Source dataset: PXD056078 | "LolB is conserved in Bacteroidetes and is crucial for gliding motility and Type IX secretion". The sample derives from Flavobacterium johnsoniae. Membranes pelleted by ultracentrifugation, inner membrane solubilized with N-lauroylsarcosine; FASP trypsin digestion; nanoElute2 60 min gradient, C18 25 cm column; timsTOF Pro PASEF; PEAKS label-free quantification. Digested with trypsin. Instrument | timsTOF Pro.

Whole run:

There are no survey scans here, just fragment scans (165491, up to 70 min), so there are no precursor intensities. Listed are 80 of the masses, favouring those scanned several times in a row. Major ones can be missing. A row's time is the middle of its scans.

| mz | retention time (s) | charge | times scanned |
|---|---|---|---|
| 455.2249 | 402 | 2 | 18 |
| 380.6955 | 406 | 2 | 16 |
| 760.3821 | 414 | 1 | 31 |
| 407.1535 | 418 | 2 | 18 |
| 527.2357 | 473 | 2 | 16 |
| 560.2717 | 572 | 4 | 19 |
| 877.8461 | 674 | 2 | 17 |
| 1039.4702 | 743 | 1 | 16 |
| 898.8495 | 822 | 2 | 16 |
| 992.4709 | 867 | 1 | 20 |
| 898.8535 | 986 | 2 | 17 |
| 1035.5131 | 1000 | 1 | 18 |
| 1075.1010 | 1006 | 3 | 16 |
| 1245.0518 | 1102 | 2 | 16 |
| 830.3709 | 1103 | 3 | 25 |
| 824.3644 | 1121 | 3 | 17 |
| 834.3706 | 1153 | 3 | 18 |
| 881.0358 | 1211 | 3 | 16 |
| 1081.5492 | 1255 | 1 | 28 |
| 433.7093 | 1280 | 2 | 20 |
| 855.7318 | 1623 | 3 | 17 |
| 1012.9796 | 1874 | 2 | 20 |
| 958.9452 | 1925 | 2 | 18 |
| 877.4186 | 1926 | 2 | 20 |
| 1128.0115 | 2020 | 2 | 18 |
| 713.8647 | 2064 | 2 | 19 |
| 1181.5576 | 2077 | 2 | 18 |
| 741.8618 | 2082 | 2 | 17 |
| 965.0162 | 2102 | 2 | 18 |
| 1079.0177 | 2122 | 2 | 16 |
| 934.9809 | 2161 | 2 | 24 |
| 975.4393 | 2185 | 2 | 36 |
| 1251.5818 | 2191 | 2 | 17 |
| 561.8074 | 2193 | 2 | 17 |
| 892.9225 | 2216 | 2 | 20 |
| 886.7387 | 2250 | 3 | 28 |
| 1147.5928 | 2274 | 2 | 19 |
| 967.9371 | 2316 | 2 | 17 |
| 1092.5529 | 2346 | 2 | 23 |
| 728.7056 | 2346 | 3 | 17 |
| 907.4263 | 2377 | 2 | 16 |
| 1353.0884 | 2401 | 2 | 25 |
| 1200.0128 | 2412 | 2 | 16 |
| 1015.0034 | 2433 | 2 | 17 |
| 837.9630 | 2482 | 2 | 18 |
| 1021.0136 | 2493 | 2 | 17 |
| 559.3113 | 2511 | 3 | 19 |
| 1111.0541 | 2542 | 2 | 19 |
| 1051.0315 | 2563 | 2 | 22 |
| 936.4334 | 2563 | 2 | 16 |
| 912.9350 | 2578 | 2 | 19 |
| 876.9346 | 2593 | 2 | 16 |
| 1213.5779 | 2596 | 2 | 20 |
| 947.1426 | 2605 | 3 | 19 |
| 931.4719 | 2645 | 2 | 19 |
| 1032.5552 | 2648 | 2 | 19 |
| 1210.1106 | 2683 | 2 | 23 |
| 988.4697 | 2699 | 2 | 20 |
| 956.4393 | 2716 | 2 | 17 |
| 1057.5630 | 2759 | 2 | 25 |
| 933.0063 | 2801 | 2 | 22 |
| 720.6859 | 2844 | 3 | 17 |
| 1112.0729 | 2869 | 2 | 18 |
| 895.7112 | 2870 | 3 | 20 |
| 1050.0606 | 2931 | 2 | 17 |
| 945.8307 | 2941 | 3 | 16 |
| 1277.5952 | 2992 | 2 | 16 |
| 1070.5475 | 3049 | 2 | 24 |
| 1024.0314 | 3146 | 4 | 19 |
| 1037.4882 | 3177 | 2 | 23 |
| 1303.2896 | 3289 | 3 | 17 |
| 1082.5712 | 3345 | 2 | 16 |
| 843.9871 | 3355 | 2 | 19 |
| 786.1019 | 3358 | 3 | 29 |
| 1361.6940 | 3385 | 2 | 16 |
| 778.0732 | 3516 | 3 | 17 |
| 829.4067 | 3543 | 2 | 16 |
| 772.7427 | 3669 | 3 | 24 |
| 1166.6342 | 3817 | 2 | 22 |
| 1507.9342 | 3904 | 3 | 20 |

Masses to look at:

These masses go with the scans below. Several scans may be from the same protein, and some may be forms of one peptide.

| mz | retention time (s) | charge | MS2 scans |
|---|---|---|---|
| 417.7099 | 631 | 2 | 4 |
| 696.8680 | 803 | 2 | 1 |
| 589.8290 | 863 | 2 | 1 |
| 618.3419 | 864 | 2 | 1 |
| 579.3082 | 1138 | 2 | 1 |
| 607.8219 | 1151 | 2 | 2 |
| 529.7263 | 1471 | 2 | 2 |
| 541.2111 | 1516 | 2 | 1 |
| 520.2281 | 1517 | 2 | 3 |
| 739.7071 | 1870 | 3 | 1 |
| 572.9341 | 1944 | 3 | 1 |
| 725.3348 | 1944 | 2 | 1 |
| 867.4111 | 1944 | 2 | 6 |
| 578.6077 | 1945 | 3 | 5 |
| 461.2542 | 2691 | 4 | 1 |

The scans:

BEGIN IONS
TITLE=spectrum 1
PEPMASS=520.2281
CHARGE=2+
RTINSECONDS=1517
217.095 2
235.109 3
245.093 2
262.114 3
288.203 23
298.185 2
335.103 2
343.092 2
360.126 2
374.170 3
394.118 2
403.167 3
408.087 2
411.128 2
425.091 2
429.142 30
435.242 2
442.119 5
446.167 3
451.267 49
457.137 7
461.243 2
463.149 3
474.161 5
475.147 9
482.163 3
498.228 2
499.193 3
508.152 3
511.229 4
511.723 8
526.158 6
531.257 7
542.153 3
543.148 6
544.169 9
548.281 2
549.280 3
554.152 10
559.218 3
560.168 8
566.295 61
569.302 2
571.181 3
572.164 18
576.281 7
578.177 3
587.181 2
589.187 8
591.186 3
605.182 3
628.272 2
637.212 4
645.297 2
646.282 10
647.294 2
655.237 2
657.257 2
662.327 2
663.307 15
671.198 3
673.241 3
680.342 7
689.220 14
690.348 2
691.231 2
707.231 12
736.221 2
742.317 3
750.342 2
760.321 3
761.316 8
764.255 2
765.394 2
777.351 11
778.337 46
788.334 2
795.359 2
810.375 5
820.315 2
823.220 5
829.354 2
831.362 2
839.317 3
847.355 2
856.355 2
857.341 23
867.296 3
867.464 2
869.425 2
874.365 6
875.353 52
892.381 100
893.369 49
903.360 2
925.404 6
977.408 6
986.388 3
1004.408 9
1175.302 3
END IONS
Sequence: FD[-18.0106]DNDYLR, 0.80; or FDD[-18.0106]NDYLR, 0.05
The peaks do not settle the modification site.
From: Outer membrane receptor proteins, mostly Fe transport (SAMN05444388_101690, A0A1M5H4G5)
Matched peaks (top candidate): y2 at 288.203, y3 at 451.267, y4 at 566.295, y5 at 680.342, y6 at 795.359, y7 at 892.381, b2 at 245.093, b3 at 360.126, b4 at 474.161, b5 at 589.187, y4-18 at 548.281, y5-18 at 662.327, y5-17 at 663.307, y6-18 at 777.351, y6-17 at 778.337, y7-18 at 874.365, y7-17 at 875.353, b4-17 at 457.137, b5-18 at 571.181, b5-17 at 572.164, a2 at 217.095, a4 at 446.167, precursor-18^2 at 511.229, precursor-17^2 at 511.723, internal D[-18.0106]DND at 442.119

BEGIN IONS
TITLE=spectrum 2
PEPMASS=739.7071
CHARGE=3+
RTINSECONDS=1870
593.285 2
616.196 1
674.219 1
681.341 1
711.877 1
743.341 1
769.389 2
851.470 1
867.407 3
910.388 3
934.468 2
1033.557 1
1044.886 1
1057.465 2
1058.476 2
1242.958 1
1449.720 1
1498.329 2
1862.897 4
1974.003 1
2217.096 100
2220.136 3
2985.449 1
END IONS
Sequence: GGQIKGNITYKFDDNDYLR, 0.90
From: Outer membrane receptor proteins, mostly Fe transport (SAMN05444388_101690, A0A1M5H4G5)
Matched peaks: y7 at 910.388, y8 at 1057.465, y9^2 at 593.285, y14^2 at 867.407, b13^2 at 711.877, b14^2 at 769.389, b9-18 at 851.470, precursor at 2217.096, y8 isotope at 1058.476

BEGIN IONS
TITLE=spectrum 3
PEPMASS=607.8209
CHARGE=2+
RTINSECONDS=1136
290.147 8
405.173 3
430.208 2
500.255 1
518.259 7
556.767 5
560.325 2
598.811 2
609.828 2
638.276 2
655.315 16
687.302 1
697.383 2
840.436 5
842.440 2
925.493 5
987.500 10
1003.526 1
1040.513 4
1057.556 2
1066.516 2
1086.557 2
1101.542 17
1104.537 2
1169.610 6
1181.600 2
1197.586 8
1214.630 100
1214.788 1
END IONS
Sequence: INFK[+57.0215]HLDDR, 0.90
From: Outer membrane receptor proteins, mostly Fe transport (SAMN05444388_101690, A0A1M5H4G5)
Matched peaks: y2 at 290.147, y3 at 405.173, y4 at 518.259, y5 at 655.315, y6 at 840.436, y7 at 987.500, y8 at 1101.542, b4 at 560.325, b5 at 697.383, b7 at 925.493, b8 at 1040.513, y4-18 at 500.255, precursor-18^2 at 598.811, precursor at 1214.630

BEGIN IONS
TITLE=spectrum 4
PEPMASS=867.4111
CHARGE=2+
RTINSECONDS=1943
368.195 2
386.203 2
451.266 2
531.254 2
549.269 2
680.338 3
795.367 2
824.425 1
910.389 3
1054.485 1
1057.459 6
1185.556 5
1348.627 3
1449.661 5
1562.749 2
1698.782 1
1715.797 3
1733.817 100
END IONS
Sequence: GNITYKFDDNDYLR, 0.99
From: Outer membrane receptor proteins, mostly Fe transport (SAMN05444388_101690, A0A1M5H4G5)
Matched peaks: y3 at 451.266, y5 at 680.338, y6 at 795.367, y7 at 910.389, y8 at 1057.459, y9 at 1185.556, y10 at 1348.627, y11 at 1449.661, y12 at 1562.749, b4 at 386.203, b5 at 549.269, b7 at 824.425, b9 at 1054.485, b4-18 at 368.195, b5-18 at 531.254, precursor at 1733.817

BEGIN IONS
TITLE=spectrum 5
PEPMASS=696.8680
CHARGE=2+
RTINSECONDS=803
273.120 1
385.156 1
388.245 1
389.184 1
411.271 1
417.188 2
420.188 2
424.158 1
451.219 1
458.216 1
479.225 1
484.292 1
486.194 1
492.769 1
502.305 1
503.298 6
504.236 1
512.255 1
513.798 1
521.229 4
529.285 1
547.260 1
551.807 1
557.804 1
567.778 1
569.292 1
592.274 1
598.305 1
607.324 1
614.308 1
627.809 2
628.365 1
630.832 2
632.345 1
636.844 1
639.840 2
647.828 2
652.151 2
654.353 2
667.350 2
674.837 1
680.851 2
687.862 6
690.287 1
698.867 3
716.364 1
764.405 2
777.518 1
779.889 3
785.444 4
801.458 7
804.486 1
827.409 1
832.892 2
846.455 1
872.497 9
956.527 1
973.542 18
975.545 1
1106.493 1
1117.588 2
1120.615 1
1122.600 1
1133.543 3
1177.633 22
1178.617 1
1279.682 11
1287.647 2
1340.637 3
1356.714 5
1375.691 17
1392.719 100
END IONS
Sequence: NTGFTANK[+57.0215]GGQIK, 0.70
From: Outer membrane receptor proteins, mostly Fe transport (SAMN05444388_101690, A0A1M5H4G5), if the peptide is right
Matched peaks: y5 at 502.305, y7 at 801.458, y8 at 872.497, y9 at 973.542, y10 at 1120.615, y11 at 1177.633, y12^2 at 639.840, b3 at 273.120, b4 at 420.188, b6 at 592.274, b11 at 1133.543, y9-17 at 956.527, y10-18^2 at 551.807, y12-18^2 at 630.832, precursor-18^2 at 687.862, precursor at 1392.719

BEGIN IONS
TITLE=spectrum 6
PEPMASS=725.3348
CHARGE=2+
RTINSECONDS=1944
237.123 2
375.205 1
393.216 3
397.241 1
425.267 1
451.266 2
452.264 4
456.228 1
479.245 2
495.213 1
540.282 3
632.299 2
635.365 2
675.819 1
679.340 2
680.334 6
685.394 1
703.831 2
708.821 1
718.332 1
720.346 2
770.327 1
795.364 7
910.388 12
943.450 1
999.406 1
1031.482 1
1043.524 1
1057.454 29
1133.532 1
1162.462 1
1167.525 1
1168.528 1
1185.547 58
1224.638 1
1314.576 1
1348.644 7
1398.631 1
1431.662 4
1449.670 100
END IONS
Against scan 4, the neutral mass is about 284.15 Da lighter. Recurring here: that scan's y3, y5, y6, y7, y8 and y9. Moved by the same mass: scan 4's b7 to 540.282 (b4 here), b9 to 770.327 (b6 here).
Sequence: TYKFDDNDYLR, 0.99
From: Outer membrane receptor proteins, mostly Fe transport (SAMN05444388_101690, A0A1M5H4G5)
Matched peaks: y3 at 451.266, y5 at 680.334, y6 at 795.364, y7 at 910.388, y8 at 1057.454, y9 at 1185.547, b3 at 393.216, b4 at 540.282, b6 at 770.327, b8 at 999.406, b9 at 1162.462, y9-18 at 1167.525, y9-17 at 1168.528, b3-18 at 375.205, a2 at 237.123, precursor at 1449.670

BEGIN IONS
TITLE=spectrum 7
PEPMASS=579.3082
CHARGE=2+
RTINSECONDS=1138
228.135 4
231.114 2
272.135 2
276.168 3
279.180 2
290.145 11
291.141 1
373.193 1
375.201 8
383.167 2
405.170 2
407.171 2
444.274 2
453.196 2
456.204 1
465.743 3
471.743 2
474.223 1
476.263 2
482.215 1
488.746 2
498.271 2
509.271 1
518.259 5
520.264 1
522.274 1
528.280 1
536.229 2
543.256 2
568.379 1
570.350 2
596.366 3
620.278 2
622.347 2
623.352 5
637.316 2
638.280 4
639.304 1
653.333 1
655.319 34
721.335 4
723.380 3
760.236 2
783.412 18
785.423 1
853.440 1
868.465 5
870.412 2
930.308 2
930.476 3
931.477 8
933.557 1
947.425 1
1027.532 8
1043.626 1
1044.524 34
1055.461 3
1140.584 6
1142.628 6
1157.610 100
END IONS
Against scan 3, the neutral mass is about 57.03 Da lighter. Recurring here: that scan's y2, y3, y4 and y5. Shifted by that mass: that scan's b7 to 868.465, y6 to 783.412, y7 to 930.476, y8 to 1044.524.
Sequence: INFKHLDDR, 0.99
From: Outer membrane receptor proteins, mostly Fe transport (SAMN05444388_101690, A0A1M5H4G5)
Matched peaks: y2 at 290.145, y3 at 405.170, y4 at 518.259, y5 at 655.319, y6 at 783.412, y7 at 930.476, y7^2 at 465.743, y8 at 1044.524, b2 at 228.135, b3 at 375.201, b7 at 868.465, y2-18 at 272.135, y5-18 at 637.316, y5-17 at 638.280, b5-18 at 622.347, precursor at 1157.610, internal FK at 276.168

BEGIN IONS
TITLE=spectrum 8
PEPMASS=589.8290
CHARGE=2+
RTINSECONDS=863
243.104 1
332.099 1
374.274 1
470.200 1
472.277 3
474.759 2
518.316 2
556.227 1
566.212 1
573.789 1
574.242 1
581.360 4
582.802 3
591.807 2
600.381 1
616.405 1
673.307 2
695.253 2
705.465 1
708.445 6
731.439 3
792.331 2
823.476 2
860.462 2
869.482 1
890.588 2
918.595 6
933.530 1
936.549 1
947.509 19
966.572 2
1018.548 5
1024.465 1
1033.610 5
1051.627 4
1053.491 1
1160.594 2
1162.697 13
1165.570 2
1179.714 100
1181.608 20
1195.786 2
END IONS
Sequence: GGQIKGNITYK, 0.90
From: Outer membrane receptor proteins, mostly Fe transport (SAMN05444388_101690, A0A1M5H4G5)
Matched peaks: y7 at 823.476, y8 at 936.549, b3 at 243.104, b9 at 869.482

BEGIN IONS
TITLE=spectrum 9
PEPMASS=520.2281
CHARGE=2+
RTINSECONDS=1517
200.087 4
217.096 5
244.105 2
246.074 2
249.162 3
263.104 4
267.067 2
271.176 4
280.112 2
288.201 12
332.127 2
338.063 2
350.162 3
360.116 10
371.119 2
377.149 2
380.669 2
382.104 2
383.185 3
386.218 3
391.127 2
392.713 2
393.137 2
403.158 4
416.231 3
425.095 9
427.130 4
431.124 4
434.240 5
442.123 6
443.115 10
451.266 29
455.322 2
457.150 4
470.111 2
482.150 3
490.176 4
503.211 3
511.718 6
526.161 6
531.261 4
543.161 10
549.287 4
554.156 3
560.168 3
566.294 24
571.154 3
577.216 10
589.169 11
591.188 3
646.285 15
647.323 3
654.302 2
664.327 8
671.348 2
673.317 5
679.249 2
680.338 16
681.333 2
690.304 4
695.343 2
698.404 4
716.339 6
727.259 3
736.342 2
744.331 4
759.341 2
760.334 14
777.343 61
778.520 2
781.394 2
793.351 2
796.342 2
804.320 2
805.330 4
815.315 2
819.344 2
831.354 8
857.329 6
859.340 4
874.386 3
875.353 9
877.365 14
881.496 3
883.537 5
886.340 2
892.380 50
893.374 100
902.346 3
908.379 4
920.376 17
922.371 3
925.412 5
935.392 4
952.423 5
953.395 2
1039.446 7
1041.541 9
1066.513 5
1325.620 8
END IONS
Against scan 6, this peptide measures about 410.21 Da lighter. The peaks in common include that scan's y3 and y5. Moved by the same mass: that scan's b6 to 360.116 (b3 here).
Sequence: FDD[-18.0106]NDYLR, 0.90
From: Outer membrane receptor proteins, mostly Fe transport (SAMN05444388_101690, A0A1M5H4G5)
Matched peaks: y2 at 288.201, y3 at 451.266, y4 at 566.294, y5 at 680.338, y6 at 777.343, y7 at 892.380, b2 at 263.104, b3 at 360.116, y2-17 at 271.176, y3-17 at 434.240, y6-18 at 759.341, y6-17 at 760.334, y6-17^2 at 380.669, y7-18 at 874.386, y7-17 at 875.353, a3 at 332.127, precursor-17^2 at 511.718, precursor at 1039.446, internal DD[-18.0106]ND at 442.123

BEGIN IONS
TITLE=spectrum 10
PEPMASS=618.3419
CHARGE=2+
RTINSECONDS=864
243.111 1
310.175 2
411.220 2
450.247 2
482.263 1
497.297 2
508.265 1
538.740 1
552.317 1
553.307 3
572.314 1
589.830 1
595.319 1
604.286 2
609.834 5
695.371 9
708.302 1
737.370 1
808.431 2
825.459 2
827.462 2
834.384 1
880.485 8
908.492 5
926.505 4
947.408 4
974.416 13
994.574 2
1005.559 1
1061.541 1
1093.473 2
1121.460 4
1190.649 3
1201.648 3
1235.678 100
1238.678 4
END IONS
Relative to scan 8, this peptide measures about 57.03 Da heavier. Shared peaks include scan 8's b3. Shifted by that mass: scan 8's b9 to 926.505, y7 to 880.485.
Sequence: GGQIK[+57.0215]GNITYK, 0.75
From: Outer membrane receptor proteins, mostly Fe transport (SAMN05444388_101690, A0A1M5H4G5), if the peptide is right
Matched peaks: y2 at 310.175, y3 at 411.220, y6 at 695.371, y7 at 880.485, y8^2 at 497.297, y10^2 at 589.830, b3 at 243.111, b8 at 825.459, b9 at 926.505, y9-18^2 at 552.317, b8-17 at 808.431, b9-18 at 908.492, precursor-17^2 at 609.834, precursor at 1235.678

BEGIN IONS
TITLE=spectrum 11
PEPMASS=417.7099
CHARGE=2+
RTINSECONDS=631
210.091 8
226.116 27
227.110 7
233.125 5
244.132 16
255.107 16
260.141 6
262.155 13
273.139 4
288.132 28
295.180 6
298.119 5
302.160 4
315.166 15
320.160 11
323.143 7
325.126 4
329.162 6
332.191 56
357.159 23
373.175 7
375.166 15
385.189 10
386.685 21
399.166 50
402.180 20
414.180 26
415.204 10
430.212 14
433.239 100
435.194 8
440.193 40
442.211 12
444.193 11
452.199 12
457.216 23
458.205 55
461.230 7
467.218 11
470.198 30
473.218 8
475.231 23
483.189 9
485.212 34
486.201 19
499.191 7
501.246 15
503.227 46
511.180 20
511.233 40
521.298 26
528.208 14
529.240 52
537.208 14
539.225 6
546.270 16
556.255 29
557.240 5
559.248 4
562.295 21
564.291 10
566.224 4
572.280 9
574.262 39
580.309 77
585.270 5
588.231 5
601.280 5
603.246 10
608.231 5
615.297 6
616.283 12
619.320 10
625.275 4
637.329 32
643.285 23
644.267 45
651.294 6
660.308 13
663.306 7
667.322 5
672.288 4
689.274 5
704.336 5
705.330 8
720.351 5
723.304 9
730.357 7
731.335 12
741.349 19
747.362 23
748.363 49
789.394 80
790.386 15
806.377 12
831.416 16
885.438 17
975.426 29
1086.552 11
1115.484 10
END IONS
Sequence: NT[-18.0106]GFTANK, 0.90
From: Outer membrane receptor proteins, mostly Fe transport (SAMN05444388_101690, A0A1M5H4G5)
Matched peaks: y3 at 332.191, y4 at 433.239, y5 at 580.309, y6 at 637.329, b3 at 255.107, b4 at 402.180, b5 at 503.227, b6 at 574.262, y2-17 at 244.132, y3-17 at 315.166, y5-18 at 562.295, y6-18 at 619.320, b5-18 at 485.212, b5-17 at 486.201, b6-18 at 556.255, b6-17 at 557.240, a3 at 227.110, a5 at 475.231, a6 at 546.270, internal T[-18.0106]GF at 288.132, internal FTA at 320.160

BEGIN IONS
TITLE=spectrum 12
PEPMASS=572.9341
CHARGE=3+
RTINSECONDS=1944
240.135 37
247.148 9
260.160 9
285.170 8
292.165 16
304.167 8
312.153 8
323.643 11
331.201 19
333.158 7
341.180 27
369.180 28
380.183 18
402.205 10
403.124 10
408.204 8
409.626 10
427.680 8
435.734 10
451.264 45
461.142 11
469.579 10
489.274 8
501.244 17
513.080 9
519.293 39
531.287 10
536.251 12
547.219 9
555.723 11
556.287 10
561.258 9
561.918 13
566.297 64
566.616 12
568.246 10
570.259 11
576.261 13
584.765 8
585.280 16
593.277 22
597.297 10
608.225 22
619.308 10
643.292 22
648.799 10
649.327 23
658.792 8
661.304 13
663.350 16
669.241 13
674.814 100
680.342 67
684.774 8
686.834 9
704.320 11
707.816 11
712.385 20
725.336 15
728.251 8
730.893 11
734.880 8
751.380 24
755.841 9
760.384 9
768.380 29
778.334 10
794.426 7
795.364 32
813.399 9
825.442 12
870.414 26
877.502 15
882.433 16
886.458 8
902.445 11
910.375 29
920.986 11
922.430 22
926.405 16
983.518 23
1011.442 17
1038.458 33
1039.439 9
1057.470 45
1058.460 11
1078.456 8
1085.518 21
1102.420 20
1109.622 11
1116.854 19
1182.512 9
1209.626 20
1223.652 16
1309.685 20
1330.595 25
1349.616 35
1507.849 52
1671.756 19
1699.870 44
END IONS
Compared with scan 4, the neutral mass is about 17.03 Da lighter. Recurring here: scan 4's y3, y5, y6, y7 and y8. Moved by the same mass: that scan's b4 to 369.180.
Sequence: GN[-17.0265]ITYKFDDNDYLR, 0.70
From: Outer membrane receptor proteins, mostly Fe transport (SAMN05444388_101690, A0A1M5H4G5), if the peptide is right
Matched peaks: y3 at 451.264, y4 at 566.297, y5 at 680.342, y6 at 795.364, y7 at 910.375, y8 at 1057.470, y9^2 at 593.277, y10^2 at 674.814, y11^2 at 725.336, b4 at 369.180, b8 at 922.430, b10^2 at 576.261, y6-17 at 778.334, y8-18 at 1039.439, y9-17^2 at 584.765, y10-18 at 1330.595, a3 at 240.135, a4 at 341.180

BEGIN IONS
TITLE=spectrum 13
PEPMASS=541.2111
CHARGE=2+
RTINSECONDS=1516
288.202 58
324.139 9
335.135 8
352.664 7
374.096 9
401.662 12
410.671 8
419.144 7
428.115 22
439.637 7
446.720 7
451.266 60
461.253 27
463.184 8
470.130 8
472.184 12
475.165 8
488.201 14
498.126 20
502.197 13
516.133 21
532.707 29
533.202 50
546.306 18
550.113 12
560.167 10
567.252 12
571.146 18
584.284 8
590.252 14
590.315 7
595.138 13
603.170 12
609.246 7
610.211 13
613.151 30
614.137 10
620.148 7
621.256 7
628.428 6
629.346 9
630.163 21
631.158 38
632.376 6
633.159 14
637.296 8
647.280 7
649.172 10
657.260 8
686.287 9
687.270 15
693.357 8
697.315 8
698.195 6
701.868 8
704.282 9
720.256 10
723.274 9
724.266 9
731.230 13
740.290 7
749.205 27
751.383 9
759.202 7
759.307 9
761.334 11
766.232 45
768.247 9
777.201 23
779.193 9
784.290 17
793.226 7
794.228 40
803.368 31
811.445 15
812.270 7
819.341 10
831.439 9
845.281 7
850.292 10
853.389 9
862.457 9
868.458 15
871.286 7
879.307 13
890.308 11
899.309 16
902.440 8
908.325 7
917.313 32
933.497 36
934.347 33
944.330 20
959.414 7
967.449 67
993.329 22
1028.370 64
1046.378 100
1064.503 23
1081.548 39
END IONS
Compared with scan 9, this peptide measures about 41.97 Da heavier. Recurring here: that scan's y2 and y3. Shifted by that mass: that scan's y7 to 934.347.
Sequence: FDDNDYLR plus an aluminium ion in place of three protons (+23.958 Da), site not determined, 0.90
From: Outer membrane receptor proteins, mostly Fe transport (SAMN05444388_101690, A0A1M5H4G5)
Matched peaks: y2 at 288.202, y3 at 451.266, y4 at 590.252, y7 at 934.347, b5 at 631.158, b6 at 794.228, y5-18 at 686.287, y5-17 at 687.270, y7-17 at 917.313, b5-18 at 613.151, b5-17 at 614.137, b6-17 at 777.201

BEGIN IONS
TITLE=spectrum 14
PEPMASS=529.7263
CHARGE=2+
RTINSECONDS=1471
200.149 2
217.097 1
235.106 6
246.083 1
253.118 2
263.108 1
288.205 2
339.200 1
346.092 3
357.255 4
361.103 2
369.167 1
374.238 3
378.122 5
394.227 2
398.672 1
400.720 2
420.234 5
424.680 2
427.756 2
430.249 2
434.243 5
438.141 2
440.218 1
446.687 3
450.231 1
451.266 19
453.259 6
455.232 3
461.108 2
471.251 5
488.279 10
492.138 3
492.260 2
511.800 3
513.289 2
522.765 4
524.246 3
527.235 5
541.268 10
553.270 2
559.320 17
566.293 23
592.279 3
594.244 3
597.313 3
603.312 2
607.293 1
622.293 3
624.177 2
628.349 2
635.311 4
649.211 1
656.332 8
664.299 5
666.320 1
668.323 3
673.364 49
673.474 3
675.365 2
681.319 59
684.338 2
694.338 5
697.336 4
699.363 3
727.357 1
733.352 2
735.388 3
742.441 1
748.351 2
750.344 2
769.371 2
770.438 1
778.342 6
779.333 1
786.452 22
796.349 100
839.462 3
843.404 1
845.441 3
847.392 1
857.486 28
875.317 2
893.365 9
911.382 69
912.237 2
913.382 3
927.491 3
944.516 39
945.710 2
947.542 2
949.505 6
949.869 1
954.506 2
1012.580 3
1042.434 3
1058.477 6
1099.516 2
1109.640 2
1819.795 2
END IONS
Relative to scan 9, the neutral mass is about 19.00 Da heavier. Recurring here: that scan's y2, y3 and y4. Shifted by that mass: that scan's y6 to 796.349, y7 to 911.382.
Sequence: FDDN[+0.9840]DYLR, 0.99
From: Outer membrane receptor proteins, mostly Fe transport (SAMN05444388_101690, A0A1M5H4G5)
Matched peaks: y2 at 288.205, y3 at 451.266, y4 at 566.293, y5 at 681.319, y6 at 796.349, y6^2 at 398.672, y7 at 911.382, y3-17 at 434.243, y5-17 at 664.299, y6-18 at 778.342, y6-17 at 779.333, y7-18 at 893.365, a2 at 235.106

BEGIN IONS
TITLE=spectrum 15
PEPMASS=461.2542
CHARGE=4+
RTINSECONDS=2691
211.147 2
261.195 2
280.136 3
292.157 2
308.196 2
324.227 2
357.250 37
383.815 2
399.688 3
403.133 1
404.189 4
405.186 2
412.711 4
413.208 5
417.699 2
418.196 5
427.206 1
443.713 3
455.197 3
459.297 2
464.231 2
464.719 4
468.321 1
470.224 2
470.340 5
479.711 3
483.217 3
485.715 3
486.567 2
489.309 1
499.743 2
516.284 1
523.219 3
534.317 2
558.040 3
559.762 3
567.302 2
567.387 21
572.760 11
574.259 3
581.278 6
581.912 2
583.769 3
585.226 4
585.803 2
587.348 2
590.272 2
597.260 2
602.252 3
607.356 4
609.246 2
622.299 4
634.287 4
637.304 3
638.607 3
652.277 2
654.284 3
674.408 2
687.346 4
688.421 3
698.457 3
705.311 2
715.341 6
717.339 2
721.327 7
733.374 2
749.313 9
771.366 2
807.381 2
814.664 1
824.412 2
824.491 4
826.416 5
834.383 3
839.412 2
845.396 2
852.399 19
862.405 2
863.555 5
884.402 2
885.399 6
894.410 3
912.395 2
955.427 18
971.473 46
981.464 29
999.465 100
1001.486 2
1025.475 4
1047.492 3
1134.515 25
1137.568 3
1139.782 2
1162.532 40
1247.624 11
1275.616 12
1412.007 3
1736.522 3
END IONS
Sequence: HLDDRNTFYLPIPLK, 0.99
From: Outer membrane receptor proteins, mostly Fe transport (SAMN05444388_101690, A0A1M5H4G5)
Matched peaks: y3 at 357.250, y4 at 470.340, y5 at 567.387, b5 at 637.304, b7 at 852.399, b8 at 999.465, b9 at 1162.532, b10 at 1275.616, b7-18 at 834.383, b7-18^2 at 417.699, b8-18 at 981.464, b9-18^2 at 572.760, a8 at 971.473, a10 at 1247.624, internal PIP at 308.196, internal LPI at 324.227

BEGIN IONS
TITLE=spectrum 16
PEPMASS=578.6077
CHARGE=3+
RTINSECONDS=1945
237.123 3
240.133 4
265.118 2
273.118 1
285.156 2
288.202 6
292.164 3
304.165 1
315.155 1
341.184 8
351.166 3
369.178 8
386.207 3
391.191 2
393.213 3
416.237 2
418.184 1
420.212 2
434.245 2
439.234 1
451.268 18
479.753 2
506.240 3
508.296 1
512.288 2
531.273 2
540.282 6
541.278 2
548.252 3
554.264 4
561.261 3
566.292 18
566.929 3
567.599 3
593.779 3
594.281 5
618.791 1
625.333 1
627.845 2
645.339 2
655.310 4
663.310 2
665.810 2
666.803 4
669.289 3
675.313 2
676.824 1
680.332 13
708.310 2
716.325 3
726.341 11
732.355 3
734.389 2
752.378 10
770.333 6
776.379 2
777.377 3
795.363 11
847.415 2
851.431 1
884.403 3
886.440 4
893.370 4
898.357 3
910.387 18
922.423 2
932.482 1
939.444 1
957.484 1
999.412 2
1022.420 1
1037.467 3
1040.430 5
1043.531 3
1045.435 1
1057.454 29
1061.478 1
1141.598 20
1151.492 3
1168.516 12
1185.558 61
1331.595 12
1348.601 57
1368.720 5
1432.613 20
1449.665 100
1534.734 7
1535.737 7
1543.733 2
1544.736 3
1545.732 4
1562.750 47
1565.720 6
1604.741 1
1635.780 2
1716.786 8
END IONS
Same neutral mass as scan 4, at another charge and at about the same time. Shared peaks include that scan's y5, y6, y7, y8, y9, y10, y11 and y12.
Sequence: GNITYKFDDNDYLR, 0.99
From: Outer membrane receptor proteins, mostly Fe transport (SAMN05444388_101690, A0A1M5H4G5)
Matched peaks: y2 at 288.202, y3 at 451.268, y4 at 566.292, y5 at 680.332, y6 at 795.363, y7 at 910.387, y8 at 1057.454, y9 at 1185.558, y10 at 1348.601, y11 at 1449.665, y12 at 1562.750, b3 at 285.156, b4 at 386.207, b8 at 939.444, b10 at 1168.516, y3-17 at 434.245, y5-17 at 663.310, y7-17 at 893.370, y8-17 at 1040.430, y10-17 at 1331.595, y10-18^2 at 665.810, y11-17 at 1432.613, y11-18^2 at 716.325, y12-18 at 1544.736, y12-17 at 1545.732, b4-17 at 369.178, b8-17 at 922.423, b9-17 at 1037.467, b10-17 at 1151.492, internal TY-28 at 237.123, internal TY at 265.118, internal YK at 292.164, internal TYK at 393.213, internal YKF at 439.234, internal TYKF at 540.282, internal YKFD at 554.264
Another precursor seems to contribute: KAM[+15.9949]LANMAC[+57.0215]SLIEHK (3+), giving b6 at 645.339, b7 at 776.379, b8 at 847.415, y7 at 886.440, y8 at 957.484

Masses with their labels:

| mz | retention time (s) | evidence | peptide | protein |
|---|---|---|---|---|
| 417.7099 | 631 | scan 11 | NT[-18.0106]GFTANK | Outer membrane receptor proteins, mostly Fe transport (A0A1M5H4G5) |
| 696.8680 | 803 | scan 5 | NTGFTANK[+57.0215]GGQIK (uncertain) | Outer membrane receptor proteins, mostly Fe transport (A0A1M5H4G5), if the peptide is right |
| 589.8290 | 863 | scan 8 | GGQIKGNITYK | Outer membrane receptor proteins, mostly Fe transport (A0A1M5H4G5) |
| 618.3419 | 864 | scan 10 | GGQIK[+57.0215]GNITYK (uncertain) | Outer membrane receptor proteins, mostly Fe transport (A0A1M5H4G5), if the peptide is right |
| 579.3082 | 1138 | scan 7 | INFKHLDDR | Outer membrane receptor proteins, mostly Fe transport (A0A1M5H4G5) |
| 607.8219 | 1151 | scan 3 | INFK[+57.0215]HLDDR | Outer membrane receptor proteins, mostly Fe transport (A0A1M5H4G5) |
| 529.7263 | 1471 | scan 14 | FDDN[+0.9840]DYLR | Outer membrane receptor proteins, mostly Fe transport (A0A1M5H4G5) |
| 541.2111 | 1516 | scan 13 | FDDNDYLR, carrying an aluminium ion in place of three protons (+23.958 Da) at an undetermined site | Outer membrane receptor proteins, mostly Fe transport (A0A1M5H4G5) |
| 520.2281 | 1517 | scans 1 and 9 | FDD[-18.0106]NDYLR | Outer membrane receptor proteins, mostly Fe transport (A0A1M5H4G5) |
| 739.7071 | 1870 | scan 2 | GGQIKGNITYKFDDNDYLR | Outer membrane receptor proteins, mostly Fe transport (A0A1M5H4G5) |
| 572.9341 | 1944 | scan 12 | GN[-17.0265]ITYKFDDNDYLR (uncertain) | Outer membrane receptor proteins, mostly Fe transport (A0A1M5H4G5), if the peptide is right |
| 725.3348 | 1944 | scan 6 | TYKFDDNDYLR | Outer membrane receptor proteins, mostly Fe transport (A0A1M5H4G5) |
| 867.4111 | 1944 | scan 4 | GNITYKFDDNDYLR | Outer membrane receptor proteins, mostly Fe transport (A0A1M5H4G5) |
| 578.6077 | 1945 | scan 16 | GNITYKFDDNDYLR | Outer membrane receptor proteins, mostly Fe transport (A0A1M5H4G5) |
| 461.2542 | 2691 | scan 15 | HLDDRNTFYLPIPLK | Outer membrane receptor proteins, mostly Fe transport (A0A1M5H4G5) |

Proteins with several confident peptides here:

- Scans 1, 2, 3, 4, 6, 7, 8, 9, 11, 13, 14, 15 and 16: 8 peptides of Outer membrane receptor proteins, mostly Fe transport (SAMN05444388_101690, A0A1M5H4G5). These scans cover residues 296-341 of its 879 residues. Scans 5, 10 and 12 may belong here too.